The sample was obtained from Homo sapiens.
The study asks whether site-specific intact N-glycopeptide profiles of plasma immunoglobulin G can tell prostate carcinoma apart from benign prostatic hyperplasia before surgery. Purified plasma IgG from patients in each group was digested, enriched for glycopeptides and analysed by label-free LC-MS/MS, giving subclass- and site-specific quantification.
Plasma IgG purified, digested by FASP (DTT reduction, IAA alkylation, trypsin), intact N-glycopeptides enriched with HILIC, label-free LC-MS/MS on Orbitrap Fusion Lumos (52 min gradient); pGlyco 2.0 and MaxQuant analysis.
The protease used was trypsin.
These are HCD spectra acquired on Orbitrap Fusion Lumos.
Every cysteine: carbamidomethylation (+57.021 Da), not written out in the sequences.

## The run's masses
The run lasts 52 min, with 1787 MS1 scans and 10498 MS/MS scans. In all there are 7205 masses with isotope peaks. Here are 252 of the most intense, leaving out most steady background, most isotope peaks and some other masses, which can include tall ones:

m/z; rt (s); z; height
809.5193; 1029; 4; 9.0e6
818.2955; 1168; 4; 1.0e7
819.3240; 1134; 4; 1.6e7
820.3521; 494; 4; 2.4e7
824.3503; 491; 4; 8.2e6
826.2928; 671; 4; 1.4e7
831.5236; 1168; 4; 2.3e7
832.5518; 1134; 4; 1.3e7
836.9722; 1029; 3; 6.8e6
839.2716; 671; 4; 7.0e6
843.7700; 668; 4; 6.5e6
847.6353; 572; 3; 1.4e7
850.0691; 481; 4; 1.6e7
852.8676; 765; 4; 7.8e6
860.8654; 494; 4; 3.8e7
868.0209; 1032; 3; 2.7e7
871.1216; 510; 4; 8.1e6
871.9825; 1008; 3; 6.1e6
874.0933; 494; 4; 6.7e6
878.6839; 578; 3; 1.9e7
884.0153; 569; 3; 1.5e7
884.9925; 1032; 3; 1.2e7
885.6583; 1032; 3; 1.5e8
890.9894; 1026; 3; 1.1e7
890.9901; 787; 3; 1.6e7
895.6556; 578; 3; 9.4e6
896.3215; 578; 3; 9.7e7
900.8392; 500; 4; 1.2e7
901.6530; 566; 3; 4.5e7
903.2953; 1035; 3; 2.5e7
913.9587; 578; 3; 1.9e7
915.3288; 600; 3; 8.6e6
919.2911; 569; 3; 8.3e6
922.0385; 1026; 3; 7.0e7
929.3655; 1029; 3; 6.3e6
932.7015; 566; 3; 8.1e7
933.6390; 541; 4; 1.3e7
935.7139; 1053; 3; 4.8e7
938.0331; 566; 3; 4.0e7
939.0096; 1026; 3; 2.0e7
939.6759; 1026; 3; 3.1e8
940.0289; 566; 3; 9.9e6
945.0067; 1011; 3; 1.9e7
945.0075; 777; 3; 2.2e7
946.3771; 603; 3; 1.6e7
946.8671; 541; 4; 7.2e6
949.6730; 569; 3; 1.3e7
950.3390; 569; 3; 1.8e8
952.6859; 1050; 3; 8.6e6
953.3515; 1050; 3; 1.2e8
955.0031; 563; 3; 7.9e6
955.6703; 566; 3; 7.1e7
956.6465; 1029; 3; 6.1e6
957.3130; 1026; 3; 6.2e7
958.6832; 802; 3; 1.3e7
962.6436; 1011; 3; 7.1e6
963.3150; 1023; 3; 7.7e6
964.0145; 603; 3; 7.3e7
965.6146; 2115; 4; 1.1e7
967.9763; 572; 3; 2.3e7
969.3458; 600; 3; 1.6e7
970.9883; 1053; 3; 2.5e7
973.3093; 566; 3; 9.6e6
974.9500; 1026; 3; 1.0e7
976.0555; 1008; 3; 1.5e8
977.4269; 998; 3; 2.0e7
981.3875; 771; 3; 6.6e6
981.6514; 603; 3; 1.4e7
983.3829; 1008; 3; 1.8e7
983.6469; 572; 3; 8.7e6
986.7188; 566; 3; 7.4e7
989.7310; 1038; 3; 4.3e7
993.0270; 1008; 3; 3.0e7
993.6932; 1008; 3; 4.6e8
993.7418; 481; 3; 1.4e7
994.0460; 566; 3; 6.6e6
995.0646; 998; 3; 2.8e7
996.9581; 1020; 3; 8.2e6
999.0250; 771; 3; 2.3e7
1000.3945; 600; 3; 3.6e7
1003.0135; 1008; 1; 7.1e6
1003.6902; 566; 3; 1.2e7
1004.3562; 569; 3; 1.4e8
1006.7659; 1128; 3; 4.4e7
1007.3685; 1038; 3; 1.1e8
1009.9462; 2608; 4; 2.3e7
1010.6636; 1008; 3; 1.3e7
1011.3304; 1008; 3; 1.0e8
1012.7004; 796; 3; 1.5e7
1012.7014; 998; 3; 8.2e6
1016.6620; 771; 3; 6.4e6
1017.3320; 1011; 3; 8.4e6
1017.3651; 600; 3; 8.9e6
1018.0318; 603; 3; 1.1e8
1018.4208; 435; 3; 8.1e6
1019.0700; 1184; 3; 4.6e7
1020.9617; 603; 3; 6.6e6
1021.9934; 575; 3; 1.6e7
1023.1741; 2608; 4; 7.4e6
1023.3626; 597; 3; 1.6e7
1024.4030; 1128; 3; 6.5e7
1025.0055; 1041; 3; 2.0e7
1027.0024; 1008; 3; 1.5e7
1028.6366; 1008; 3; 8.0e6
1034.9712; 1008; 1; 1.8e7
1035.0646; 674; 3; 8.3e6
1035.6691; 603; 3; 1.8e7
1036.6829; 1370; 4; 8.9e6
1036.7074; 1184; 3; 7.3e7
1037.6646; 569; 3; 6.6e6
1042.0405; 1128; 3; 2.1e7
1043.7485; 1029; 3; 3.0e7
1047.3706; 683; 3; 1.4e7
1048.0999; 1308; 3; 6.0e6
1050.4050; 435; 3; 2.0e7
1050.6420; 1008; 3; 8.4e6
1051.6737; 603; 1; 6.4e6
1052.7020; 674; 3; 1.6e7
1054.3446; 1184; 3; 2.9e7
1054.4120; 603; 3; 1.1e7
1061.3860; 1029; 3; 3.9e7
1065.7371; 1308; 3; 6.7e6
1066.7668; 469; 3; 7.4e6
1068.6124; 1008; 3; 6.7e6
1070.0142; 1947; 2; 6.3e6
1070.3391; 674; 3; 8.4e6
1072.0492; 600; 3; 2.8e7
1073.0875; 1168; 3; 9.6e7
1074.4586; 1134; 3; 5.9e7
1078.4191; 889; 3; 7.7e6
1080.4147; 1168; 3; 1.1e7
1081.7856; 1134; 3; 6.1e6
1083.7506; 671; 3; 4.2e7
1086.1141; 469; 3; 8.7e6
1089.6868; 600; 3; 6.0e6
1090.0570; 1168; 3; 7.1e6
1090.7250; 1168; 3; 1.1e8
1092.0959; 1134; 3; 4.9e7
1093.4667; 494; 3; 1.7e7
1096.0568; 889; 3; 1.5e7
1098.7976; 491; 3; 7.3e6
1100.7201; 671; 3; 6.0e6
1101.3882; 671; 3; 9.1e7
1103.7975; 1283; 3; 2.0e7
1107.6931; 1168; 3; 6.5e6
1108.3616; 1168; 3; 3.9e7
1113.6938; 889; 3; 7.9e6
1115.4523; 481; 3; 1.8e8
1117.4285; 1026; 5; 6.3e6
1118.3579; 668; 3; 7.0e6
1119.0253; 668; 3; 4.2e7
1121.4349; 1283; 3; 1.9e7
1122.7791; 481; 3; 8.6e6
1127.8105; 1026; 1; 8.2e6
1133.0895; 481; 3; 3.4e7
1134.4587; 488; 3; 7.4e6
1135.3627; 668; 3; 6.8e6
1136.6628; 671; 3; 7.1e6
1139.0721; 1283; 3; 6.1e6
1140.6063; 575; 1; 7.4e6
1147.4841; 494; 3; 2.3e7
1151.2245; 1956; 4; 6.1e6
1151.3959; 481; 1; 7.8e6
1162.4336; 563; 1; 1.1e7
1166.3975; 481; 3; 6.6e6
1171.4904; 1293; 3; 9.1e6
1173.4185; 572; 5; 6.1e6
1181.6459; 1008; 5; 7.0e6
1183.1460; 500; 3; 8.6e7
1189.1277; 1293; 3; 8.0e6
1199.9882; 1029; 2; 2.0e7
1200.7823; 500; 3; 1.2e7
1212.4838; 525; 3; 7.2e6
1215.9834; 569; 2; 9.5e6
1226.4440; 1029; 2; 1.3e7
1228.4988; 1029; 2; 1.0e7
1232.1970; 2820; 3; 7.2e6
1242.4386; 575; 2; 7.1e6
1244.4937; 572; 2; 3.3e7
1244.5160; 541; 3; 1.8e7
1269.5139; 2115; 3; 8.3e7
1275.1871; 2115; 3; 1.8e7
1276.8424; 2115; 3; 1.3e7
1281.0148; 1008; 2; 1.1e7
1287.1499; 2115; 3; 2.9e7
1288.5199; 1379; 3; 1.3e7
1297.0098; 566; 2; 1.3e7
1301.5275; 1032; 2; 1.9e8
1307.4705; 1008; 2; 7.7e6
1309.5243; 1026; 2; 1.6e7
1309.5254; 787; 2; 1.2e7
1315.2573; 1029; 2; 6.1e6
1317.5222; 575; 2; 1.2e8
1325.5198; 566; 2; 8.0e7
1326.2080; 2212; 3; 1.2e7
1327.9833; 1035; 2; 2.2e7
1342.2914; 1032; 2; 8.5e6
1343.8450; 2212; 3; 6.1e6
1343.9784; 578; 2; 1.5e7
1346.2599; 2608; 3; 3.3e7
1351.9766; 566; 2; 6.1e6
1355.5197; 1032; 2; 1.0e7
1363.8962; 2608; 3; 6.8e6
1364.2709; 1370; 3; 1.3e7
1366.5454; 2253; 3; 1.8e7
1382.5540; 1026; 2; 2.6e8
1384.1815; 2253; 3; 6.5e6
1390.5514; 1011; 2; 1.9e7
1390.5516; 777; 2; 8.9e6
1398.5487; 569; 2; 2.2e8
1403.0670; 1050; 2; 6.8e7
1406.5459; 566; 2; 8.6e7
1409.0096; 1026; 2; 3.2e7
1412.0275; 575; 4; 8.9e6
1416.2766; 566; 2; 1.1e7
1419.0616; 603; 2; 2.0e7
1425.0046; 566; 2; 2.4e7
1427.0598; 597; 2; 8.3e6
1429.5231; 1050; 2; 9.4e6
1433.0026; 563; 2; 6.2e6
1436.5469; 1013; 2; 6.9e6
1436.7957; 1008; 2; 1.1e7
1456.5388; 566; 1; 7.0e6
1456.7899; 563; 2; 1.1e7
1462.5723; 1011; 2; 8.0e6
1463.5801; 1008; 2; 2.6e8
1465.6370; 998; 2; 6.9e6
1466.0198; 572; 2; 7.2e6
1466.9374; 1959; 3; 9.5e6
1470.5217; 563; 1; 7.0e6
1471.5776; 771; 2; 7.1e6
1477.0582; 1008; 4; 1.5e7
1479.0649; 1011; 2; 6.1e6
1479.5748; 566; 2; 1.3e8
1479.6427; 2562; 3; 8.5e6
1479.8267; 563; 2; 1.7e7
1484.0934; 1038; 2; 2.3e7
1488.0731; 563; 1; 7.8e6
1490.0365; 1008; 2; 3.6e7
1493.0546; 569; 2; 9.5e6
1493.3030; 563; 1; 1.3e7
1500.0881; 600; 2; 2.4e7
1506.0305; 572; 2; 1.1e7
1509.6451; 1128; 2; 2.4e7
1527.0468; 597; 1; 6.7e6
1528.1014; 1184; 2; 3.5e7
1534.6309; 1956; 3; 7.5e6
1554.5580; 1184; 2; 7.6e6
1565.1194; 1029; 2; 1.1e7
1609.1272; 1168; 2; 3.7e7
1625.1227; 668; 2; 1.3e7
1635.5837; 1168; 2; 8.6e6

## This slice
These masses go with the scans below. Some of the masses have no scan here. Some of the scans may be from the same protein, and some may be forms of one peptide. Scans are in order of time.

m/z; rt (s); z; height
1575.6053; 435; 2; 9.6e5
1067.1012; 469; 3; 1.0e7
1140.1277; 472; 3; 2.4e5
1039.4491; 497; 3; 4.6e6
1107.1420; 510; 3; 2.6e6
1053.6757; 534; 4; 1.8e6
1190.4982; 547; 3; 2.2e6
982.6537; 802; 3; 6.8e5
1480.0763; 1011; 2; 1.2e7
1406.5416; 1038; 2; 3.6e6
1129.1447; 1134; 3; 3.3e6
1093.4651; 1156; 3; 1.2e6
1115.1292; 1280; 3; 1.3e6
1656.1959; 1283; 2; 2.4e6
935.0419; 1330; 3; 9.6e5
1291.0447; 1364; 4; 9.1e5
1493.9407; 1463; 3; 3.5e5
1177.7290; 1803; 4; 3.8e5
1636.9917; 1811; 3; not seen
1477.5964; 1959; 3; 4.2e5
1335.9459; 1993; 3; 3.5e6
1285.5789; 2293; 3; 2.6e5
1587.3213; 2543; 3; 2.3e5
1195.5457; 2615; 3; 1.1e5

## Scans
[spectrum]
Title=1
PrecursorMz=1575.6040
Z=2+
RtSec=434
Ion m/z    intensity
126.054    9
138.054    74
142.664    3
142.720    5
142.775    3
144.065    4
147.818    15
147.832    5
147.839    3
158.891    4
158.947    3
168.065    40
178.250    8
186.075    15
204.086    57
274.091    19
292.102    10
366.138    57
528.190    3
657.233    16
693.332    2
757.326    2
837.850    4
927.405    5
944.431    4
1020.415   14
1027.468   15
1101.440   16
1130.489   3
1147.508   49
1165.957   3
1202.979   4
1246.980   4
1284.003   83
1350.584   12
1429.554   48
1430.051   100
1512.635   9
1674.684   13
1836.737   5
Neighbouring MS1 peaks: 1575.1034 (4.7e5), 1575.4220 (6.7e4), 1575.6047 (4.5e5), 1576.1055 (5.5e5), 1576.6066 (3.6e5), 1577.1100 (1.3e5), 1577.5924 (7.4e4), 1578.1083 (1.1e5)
What each peak is: -
Likeliest peptide: none found

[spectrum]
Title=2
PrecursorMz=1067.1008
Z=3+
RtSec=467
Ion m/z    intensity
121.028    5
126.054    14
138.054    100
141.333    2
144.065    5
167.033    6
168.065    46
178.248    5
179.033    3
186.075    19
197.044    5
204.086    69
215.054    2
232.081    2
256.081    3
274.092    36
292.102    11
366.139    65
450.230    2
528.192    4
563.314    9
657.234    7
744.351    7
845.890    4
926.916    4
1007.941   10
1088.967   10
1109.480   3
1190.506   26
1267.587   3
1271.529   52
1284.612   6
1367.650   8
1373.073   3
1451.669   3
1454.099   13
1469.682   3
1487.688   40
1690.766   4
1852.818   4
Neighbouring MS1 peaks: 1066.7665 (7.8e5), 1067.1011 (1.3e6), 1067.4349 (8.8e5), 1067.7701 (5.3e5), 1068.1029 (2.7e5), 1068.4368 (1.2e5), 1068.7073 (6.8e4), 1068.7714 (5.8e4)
What each peak is:
- 138.054: oxonium HexNAc fragment
- 144.065: oxonium HexNAc fragment
- 168.065: oxonium HexNAc-2H2O
- 186.075: oxonium HexNAc-H2O
- 204.086: oxonium HexNAc
- 274.092: oxonium NeuAc-H2O
- 292.102: oxonium NeuAc
- 366.139: oxonium HexHexNAc
- 450.230: y4
- 528.192: oxonium Hex2HexNAc
- 563.314: y5
- 657.234: oxonium HexHexNAcNeuAc
- 744.351: Y1^2
- 845.890: Y2^2
- 926.916: Y3^2
- 1007.941: Y4^2
- 1088.967: Y5^2
- 1284.612: Y0
- 1487.688: Y1
- 1690.766: Y2
- 1852.818: Y3
Likeliest peptide: YKN[Glycan:HexNAc4Hex5NeuAc1]NSDISSTR via the M+1 peak
Estimated confidence: strong
From: Immunoglobulin heavy constant mu (IGHM, P01871)

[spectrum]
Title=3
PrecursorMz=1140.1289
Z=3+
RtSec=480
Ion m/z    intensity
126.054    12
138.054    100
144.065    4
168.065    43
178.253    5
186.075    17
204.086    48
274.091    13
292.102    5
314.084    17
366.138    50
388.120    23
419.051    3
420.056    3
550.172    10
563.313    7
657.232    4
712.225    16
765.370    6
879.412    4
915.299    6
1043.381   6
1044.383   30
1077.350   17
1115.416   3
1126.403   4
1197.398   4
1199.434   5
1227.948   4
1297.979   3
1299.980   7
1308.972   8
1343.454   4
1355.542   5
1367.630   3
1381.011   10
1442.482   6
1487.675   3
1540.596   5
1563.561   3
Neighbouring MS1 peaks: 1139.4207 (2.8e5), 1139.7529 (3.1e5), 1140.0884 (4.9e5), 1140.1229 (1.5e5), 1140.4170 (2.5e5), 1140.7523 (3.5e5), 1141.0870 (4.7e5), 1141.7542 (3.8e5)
What each peak is: -
Likeliest peptide: unidentified

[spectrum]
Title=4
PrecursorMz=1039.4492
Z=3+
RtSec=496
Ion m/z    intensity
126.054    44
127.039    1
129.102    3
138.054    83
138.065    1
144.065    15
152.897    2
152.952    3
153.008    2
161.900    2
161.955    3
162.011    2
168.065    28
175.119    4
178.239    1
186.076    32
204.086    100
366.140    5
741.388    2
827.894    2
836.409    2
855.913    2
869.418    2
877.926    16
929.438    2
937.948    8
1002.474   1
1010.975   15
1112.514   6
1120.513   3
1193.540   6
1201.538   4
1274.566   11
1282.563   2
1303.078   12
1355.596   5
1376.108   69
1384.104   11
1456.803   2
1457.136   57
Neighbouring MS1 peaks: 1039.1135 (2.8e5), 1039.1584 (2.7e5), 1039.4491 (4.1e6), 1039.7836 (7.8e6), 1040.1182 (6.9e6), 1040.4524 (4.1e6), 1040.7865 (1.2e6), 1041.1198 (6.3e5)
What each peak is: -
Likeliest peptide: unknown

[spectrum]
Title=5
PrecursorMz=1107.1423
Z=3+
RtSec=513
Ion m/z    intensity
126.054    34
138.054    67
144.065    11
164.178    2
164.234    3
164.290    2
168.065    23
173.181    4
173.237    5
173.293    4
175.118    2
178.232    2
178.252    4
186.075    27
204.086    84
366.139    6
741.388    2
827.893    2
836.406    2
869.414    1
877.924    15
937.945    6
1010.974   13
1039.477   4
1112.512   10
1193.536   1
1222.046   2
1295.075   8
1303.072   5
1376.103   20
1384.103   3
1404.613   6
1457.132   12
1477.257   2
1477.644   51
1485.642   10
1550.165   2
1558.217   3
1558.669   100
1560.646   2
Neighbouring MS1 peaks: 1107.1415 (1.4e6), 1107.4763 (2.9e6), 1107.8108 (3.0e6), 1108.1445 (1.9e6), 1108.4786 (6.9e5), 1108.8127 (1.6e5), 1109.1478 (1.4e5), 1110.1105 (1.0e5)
What each peak is: -
Likeliest peptide: not identified

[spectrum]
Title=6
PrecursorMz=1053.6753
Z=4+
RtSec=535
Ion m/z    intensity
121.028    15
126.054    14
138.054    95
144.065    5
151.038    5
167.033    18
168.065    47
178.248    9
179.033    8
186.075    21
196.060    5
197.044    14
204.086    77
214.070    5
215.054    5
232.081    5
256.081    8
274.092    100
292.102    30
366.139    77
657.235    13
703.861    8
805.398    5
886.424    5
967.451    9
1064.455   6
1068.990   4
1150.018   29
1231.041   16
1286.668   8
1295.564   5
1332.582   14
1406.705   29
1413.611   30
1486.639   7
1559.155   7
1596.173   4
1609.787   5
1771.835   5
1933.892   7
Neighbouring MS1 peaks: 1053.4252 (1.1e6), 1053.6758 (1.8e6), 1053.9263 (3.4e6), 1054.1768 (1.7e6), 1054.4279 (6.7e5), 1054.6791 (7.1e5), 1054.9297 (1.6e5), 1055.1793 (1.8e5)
What each peak is: -
Likeliest peptide: unknown

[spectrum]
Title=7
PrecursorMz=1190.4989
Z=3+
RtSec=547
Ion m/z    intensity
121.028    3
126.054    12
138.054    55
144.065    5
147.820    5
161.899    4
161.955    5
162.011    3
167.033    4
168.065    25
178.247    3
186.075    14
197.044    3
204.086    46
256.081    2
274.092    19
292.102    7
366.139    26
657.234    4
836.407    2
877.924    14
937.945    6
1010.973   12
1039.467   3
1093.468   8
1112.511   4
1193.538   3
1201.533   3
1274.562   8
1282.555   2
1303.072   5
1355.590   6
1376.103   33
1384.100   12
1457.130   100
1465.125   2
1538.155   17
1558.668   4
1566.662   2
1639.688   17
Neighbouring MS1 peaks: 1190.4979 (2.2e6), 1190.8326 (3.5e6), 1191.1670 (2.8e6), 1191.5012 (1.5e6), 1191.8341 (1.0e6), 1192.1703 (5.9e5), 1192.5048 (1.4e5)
What each peak is: -
Likeliest peptide: no reliable match

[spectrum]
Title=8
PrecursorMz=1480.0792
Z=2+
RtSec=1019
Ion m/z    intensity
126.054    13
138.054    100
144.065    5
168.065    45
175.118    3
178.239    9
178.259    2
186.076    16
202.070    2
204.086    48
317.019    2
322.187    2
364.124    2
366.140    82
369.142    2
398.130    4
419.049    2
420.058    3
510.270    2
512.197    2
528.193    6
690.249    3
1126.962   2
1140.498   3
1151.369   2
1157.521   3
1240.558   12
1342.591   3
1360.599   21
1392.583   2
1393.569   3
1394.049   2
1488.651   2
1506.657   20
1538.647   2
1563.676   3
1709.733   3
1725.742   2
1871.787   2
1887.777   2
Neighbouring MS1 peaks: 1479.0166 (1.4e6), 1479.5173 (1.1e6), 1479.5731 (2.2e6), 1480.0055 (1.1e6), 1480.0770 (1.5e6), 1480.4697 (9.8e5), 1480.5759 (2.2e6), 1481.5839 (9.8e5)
What each peak is: -
Likeliest peptide: not identified

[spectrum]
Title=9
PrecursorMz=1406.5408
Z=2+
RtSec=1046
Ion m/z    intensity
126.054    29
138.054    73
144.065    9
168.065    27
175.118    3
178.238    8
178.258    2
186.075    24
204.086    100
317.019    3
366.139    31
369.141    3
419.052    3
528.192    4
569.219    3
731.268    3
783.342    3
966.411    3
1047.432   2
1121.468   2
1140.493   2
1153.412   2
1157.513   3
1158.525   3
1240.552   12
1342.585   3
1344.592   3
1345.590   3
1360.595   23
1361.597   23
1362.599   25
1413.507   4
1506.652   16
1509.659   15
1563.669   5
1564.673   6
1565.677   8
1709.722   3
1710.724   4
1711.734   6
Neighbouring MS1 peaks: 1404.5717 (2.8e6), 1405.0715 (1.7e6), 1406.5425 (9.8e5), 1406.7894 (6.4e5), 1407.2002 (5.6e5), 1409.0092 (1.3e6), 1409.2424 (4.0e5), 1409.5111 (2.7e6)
What each peak is: -
Likeliest peptide: no reliable match

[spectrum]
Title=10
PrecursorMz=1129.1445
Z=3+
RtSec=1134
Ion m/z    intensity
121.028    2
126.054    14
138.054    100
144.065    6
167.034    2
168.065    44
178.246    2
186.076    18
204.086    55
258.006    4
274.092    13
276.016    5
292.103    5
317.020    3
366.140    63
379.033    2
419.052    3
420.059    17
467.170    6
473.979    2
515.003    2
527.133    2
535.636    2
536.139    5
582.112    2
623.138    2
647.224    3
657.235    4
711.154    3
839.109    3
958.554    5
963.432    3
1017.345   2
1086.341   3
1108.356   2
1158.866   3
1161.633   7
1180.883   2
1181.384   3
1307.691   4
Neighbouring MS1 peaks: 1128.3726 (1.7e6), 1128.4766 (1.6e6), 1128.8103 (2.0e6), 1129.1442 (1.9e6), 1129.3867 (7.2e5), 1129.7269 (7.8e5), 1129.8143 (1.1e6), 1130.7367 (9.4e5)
What each peak is: -
Likeliest peptide: none found

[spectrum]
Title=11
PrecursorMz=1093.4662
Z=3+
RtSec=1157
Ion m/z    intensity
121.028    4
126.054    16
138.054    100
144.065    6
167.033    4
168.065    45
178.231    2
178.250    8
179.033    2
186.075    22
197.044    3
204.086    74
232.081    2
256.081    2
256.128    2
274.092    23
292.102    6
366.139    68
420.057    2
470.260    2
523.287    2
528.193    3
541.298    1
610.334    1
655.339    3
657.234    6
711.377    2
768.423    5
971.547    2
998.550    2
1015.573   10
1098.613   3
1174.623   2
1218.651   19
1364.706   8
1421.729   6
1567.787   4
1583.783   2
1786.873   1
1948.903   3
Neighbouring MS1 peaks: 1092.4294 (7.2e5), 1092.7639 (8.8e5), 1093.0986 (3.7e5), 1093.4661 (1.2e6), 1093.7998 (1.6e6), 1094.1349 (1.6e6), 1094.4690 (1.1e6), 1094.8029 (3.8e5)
What each peak is: -
Likeliest peptide: no peptide assigned

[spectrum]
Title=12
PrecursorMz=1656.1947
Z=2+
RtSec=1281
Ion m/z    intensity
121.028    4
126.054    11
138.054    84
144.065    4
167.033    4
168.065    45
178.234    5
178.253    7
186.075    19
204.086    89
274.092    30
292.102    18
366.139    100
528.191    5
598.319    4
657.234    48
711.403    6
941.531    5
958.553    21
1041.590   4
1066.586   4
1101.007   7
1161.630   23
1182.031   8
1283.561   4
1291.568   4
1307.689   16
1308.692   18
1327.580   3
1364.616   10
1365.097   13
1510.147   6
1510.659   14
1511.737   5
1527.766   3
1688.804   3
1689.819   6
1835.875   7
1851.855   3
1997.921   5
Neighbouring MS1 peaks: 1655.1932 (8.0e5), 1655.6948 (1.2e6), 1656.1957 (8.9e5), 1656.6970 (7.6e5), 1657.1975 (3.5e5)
What each peak is:
- 138.054: oxonium HexNAc fragment
- 144.065: oxonium HexNAc fragment
- 168.065: oxonium HexNAc-2H2O
- 186.075: oxonium HexNAc-H2O
- 204.086: oxonium HexNAc
- 274.092: oxonium NeuAc-H2O
- 292.102: oxonium NeuAc
- 366.139: oxonium HexHexNAc
- 528.191: oxonium Hex2HexNAc
- 598.319: b6
- 657.234: oxonium HexHexNAcNeuAc
- 711.403: b7
- 958.553: Y0
- 1161.630: Y1
- 1307.689: Y1+Fuc
- 1308.692: Y1+Fuc iso1
- 1688.804: Y4
- 1689.819: Y4 iso1
Likeliest peptide: TPLTAN[Glycan:HexNAc4Hex5Fuc1NeuAc2]ITK via the M+2 peak
Estimated confidence: strong
From: Immunoglobulin alpha-2 heavy chain (P0DOX2) (or a close relative)

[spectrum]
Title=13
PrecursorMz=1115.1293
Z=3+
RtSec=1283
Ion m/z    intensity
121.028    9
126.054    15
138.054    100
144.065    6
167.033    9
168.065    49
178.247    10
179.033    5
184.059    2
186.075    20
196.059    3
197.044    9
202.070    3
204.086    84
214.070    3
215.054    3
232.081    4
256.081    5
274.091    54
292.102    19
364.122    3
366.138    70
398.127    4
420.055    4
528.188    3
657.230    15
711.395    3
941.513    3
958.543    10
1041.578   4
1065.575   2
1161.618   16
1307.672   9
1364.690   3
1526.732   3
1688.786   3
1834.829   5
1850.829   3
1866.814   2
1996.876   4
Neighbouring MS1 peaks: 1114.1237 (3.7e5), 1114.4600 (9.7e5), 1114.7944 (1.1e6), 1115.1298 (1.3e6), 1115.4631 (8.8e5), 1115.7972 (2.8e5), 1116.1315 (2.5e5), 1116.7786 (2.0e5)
What each peak is: -
Likeliest peptide: unknown

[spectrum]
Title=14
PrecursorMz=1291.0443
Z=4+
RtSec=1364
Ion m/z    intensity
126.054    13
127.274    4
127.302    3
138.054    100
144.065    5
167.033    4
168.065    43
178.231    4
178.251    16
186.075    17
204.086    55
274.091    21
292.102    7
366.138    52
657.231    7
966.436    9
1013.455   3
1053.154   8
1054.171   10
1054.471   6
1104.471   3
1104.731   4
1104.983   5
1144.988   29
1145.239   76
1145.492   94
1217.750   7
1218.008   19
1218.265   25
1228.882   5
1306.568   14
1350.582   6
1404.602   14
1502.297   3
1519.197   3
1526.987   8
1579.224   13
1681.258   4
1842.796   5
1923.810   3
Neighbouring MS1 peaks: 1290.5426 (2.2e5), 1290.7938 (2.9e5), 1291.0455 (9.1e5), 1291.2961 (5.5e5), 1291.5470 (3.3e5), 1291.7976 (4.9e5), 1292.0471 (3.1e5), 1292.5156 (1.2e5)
What each peak is: -
Likeliest peptide: unknown

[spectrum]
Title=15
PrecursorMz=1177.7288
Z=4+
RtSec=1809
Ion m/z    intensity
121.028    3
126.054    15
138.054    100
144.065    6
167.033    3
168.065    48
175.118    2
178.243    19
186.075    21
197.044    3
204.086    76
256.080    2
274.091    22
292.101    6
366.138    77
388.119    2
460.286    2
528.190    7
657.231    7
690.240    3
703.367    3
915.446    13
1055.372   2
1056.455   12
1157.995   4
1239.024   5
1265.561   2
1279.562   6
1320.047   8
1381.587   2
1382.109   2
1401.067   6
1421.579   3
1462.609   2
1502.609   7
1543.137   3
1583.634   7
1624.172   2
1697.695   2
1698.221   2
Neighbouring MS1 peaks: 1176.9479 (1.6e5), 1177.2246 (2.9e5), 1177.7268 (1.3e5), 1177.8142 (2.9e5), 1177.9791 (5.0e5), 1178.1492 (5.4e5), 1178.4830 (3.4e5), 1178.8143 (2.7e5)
What each peak is:
- 138.054: oxonium HexNAc fragment
- 144.065: oxonium HexNAc fragment
- 168.065: oxonium HexNAc-2H2O
- 175.118: y1
- 186.075: oxonium HexNAc-H2O
- 204.086: oxonium HexNAc
- 366.138: oxonium HexHexNAc
- 460.286: y4
- 528.190: oxonium Hex2HexNAc
- 703.367: y6
- 915.446: y8
- 1279.562: Y1^2
- 1624.172: Y5^2
Likeliest peptide: GLTFQQNASSM[Oxidation]CVPDQDTAIR with an N-glycan of about 2353 Da, composition not settled
Estimated confidence: strong
From: Immunoglobulin heavy constant mu (IGHM, P01871) (or a close relative)

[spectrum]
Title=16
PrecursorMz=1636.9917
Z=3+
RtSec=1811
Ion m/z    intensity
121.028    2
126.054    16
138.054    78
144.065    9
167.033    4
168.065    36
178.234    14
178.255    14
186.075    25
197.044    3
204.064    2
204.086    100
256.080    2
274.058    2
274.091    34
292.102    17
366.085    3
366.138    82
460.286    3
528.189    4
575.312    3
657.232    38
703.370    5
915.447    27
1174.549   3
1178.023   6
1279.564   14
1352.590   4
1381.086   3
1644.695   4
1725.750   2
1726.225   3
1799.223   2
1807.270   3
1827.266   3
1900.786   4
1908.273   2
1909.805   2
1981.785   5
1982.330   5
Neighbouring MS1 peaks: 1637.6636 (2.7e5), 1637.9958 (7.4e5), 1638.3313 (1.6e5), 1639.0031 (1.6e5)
What each peak is:
- 138.054: oxonium HexNAc fragment
- 144.065: oxonium HexNAc fragment
- 168.065: oxonium HexNAc-2H2O
- 186.075: oxonium HexNAc-H2O
- 204.086: oxonium HexNAc
- 274.091: oxonium NeuAc-H2O
- 292.102: oxonium NeuAc
- 366.138: oxonium HexHexNAc
- 460.286: y4
- 528.189: oxonium Hex2HexNAc
- 575.312: y5
- 657.232: oxonium HexHexNAcNeuAc
- 703.370: y6
- 915.447: y8
- 1174.549: y10
- 1178.023: Y0^2
- 1279.564: Y1^2
- 1352.590: Y1+Fuc^2
Likeliest peptide: GLTFQQN[Glycan:HexNAc5Hex5Fuc1NeuAc2]ASSM[Oxidation]CVPDQDTAIR
Estimated confidence: strong
From: Immunoglobulin heavy constant mu (IGHM, P01871) (or a close relative)

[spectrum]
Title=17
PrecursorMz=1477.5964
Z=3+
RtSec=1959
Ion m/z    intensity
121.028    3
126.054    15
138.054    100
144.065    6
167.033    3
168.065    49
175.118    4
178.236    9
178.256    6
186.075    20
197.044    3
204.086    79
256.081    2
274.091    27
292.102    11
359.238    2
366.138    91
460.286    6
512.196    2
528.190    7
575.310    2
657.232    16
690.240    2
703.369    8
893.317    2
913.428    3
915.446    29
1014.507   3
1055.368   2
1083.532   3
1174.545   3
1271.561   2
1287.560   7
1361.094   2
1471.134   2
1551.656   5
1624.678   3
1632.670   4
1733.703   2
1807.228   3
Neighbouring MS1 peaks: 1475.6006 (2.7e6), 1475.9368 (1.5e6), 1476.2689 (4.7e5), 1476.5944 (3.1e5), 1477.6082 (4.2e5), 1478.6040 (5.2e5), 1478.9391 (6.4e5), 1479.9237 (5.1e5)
What each peak is: -
Likeliest peptide: no peptide assigned

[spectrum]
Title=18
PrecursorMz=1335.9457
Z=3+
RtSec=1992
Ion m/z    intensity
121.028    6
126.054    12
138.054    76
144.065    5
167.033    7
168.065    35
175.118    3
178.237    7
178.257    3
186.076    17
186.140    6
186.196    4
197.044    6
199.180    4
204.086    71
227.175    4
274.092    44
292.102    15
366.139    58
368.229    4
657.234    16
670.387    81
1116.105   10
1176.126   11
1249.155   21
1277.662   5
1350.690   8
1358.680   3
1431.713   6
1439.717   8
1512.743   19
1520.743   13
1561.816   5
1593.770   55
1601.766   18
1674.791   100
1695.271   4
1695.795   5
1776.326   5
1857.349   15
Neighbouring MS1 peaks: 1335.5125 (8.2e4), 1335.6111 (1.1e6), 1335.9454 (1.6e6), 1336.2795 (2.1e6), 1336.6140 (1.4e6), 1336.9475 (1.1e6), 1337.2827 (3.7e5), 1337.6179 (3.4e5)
What each peak is: -
Likeliest peptide: unknown

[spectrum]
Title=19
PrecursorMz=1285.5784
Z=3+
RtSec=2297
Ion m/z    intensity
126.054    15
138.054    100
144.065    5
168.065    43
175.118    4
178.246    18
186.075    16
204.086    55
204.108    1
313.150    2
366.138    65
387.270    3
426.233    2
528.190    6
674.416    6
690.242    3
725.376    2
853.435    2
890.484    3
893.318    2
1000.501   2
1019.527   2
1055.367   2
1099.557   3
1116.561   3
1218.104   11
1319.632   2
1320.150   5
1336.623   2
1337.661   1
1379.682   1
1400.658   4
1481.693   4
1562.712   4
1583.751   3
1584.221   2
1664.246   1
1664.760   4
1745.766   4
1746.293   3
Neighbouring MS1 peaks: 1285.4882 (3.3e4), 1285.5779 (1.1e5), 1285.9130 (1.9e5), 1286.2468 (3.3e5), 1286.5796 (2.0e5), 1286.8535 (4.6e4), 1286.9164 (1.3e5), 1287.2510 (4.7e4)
What each peak is:
- 138.054: oxonium HexNAc fragment
- 144.065: oxonium HexNAc fragment
- 168.065: oxonium HexNAc-2H2O
- 175.118: y1
- 186.075: oxonium HexNAc-H2O
- 204.086: oxonium HexNAc
- 313.150: PTN internal
- 366.138: oxonium HexHexNAc
- 387.270: y3
- 426.233: PTNL internal
- 528.190: oxonium Hex2HexNAc
- 674.416: y6
- 725.376: b7
- 853.435: b8
- 890.484: y8
- 1000.501: b9
- 1019.527: y9
- 1099.557: b10
- 1116.561: y10-17
- 1218.104: Y1^2
- 1319.632: Y2^2
- 1400.658: Y3^2
- 1481.693: Y4^2
- 1562.712: Y5^2
Likeliest peptide: LDAPTNLQFVN[Glycan:HexNAc4Hex5]ETDSTVLVR
Estimated confidence: strong
From: Fibronectin (FN1, P02751)

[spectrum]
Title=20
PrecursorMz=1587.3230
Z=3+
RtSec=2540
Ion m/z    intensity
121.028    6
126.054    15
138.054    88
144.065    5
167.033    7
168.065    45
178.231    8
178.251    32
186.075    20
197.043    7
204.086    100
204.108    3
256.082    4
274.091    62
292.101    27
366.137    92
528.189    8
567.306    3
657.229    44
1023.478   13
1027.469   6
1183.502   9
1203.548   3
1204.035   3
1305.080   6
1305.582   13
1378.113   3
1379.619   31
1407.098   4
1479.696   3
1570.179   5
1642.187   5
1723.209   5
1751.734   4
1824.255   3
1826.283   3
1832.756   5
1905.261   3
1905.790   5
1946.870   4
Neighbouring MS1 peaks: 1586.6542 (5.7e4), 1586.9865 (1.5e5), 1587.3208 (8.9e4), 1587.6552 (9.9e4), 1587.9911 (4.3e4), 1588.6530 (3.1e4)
What each peak is: -
Likeliest peptide: unknown

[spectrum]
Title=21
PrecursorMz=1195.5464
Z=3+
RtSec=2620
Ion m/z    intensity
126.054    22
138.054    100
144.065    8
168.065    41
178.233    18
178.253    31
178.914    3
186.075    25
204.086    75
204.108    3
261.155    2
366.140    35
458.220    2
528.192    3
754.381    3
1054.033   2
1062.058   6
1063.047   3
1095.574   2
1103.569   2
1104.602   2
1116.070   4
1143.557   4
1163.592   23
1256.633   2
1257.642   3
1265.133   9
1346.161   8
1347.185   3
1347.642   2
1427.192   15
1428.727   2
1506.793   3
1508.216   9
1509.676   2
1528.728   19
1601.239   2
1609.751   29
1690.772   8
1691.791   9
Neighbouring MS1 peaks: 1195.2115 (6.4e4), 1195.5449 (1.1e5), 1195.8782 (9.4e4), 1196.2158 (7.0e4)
What each peak is:
- 138.054: oxonium HexNAc fragment
- 144.065: oxonium HexNAc fragment
- 168.065: oxonium HexNAc-2H2O
- 186.075: oxonium HexNAc-H2O
- 204.086: oxonium HexNAc
- 261.155: y2
- 366.140: oxonium HexHexNAc
- 458.220: b4
- 528.192: oxonium Hex2HexNAc
- 754.381: y6
- 1062.058: Y0^2
- 1095.574: y9
- 1143.557: b10
- 1163.592: Y1^2
- 1256.633: b11
- 1257.642: b11 iso1
- 1265.133: Y2^2
- 1346.161: Y3^2
- 1427.192: Y4^2
- 1508.216: Y5^2
Likeliest peptide: VDKDLQSLEDILHQVEN[Glycan:HexNAc4Hex4]K via the M+1 peak
Estimated confidence: strong
From: Fibrinogen gamma chain (FGG, P02679)

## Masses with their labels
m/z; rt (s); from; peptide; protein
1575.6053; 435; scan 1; unlabelled; -
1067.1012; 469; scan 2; YKN[Glycan:HexNAc4Hex5NeuAc1]NSDISSTR via the M+1 peak; IGHM
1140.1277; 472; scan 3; unlabelled; -
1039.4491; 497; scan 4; unlabelled; -
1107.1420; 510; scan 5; unlabelled; -
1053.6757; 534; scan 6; unlabelled; -
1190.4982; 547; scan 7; unlabelled; -
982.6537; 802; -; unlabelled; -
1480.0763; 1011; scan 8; unlabelled; -
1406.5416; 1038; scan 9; unlabelled; -
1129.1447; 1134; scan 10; unlabelled; -
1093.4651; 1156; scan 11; unlabelled; -
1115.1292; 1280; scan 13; unlabelled; -
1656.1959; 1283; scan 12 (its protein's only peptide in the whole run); TPLTAN[Glycan:HexNAc4Hex5Fuc1NeuAc2]ITK via the M+2 peak; Immunoglobulin alpha-2 heavy chain (P0DOX2) (or a close relative) (rests on one peptide)
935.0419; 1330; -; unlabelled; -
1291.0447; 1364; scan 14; unlabelled; -
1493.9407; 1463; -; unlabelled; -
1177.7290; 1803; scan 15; GLTFQQNASSM[Oxidation]CVPDQDTAIR plus an N-glycan near 2353 Da; its composition is open; IGHM (or a close relative)
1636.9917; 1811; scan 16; GLTFQQN[Glycan:HexNAc5Hex5Fuc1NeuAc2]ASSM[Oxidation]CVPDQDTAIR; IGHM (or a close relative)
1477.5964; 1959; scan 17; unlabelled; -
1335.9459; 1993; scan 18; unlabelled; -
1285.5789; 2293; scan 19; LDAPTNLQFVN[Glycan:HexNAc4Hex5]ETDSTVLVR; FN1
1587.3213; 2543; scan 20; unlabelled; -
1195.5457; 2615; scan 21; VDKDLQSLEDILHQVEN[Glycan:HexNAc4Hex4]K via the M+1 peak; FGG

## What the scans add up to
- Scans 2, 15 and 16: 2 peptides of Immunoglobulin heavy constant mu (IGHM, P01871). These scans cover residues 44-54 and 203-223 of its 474 residues. 1 of the peptides could also come from a close relative.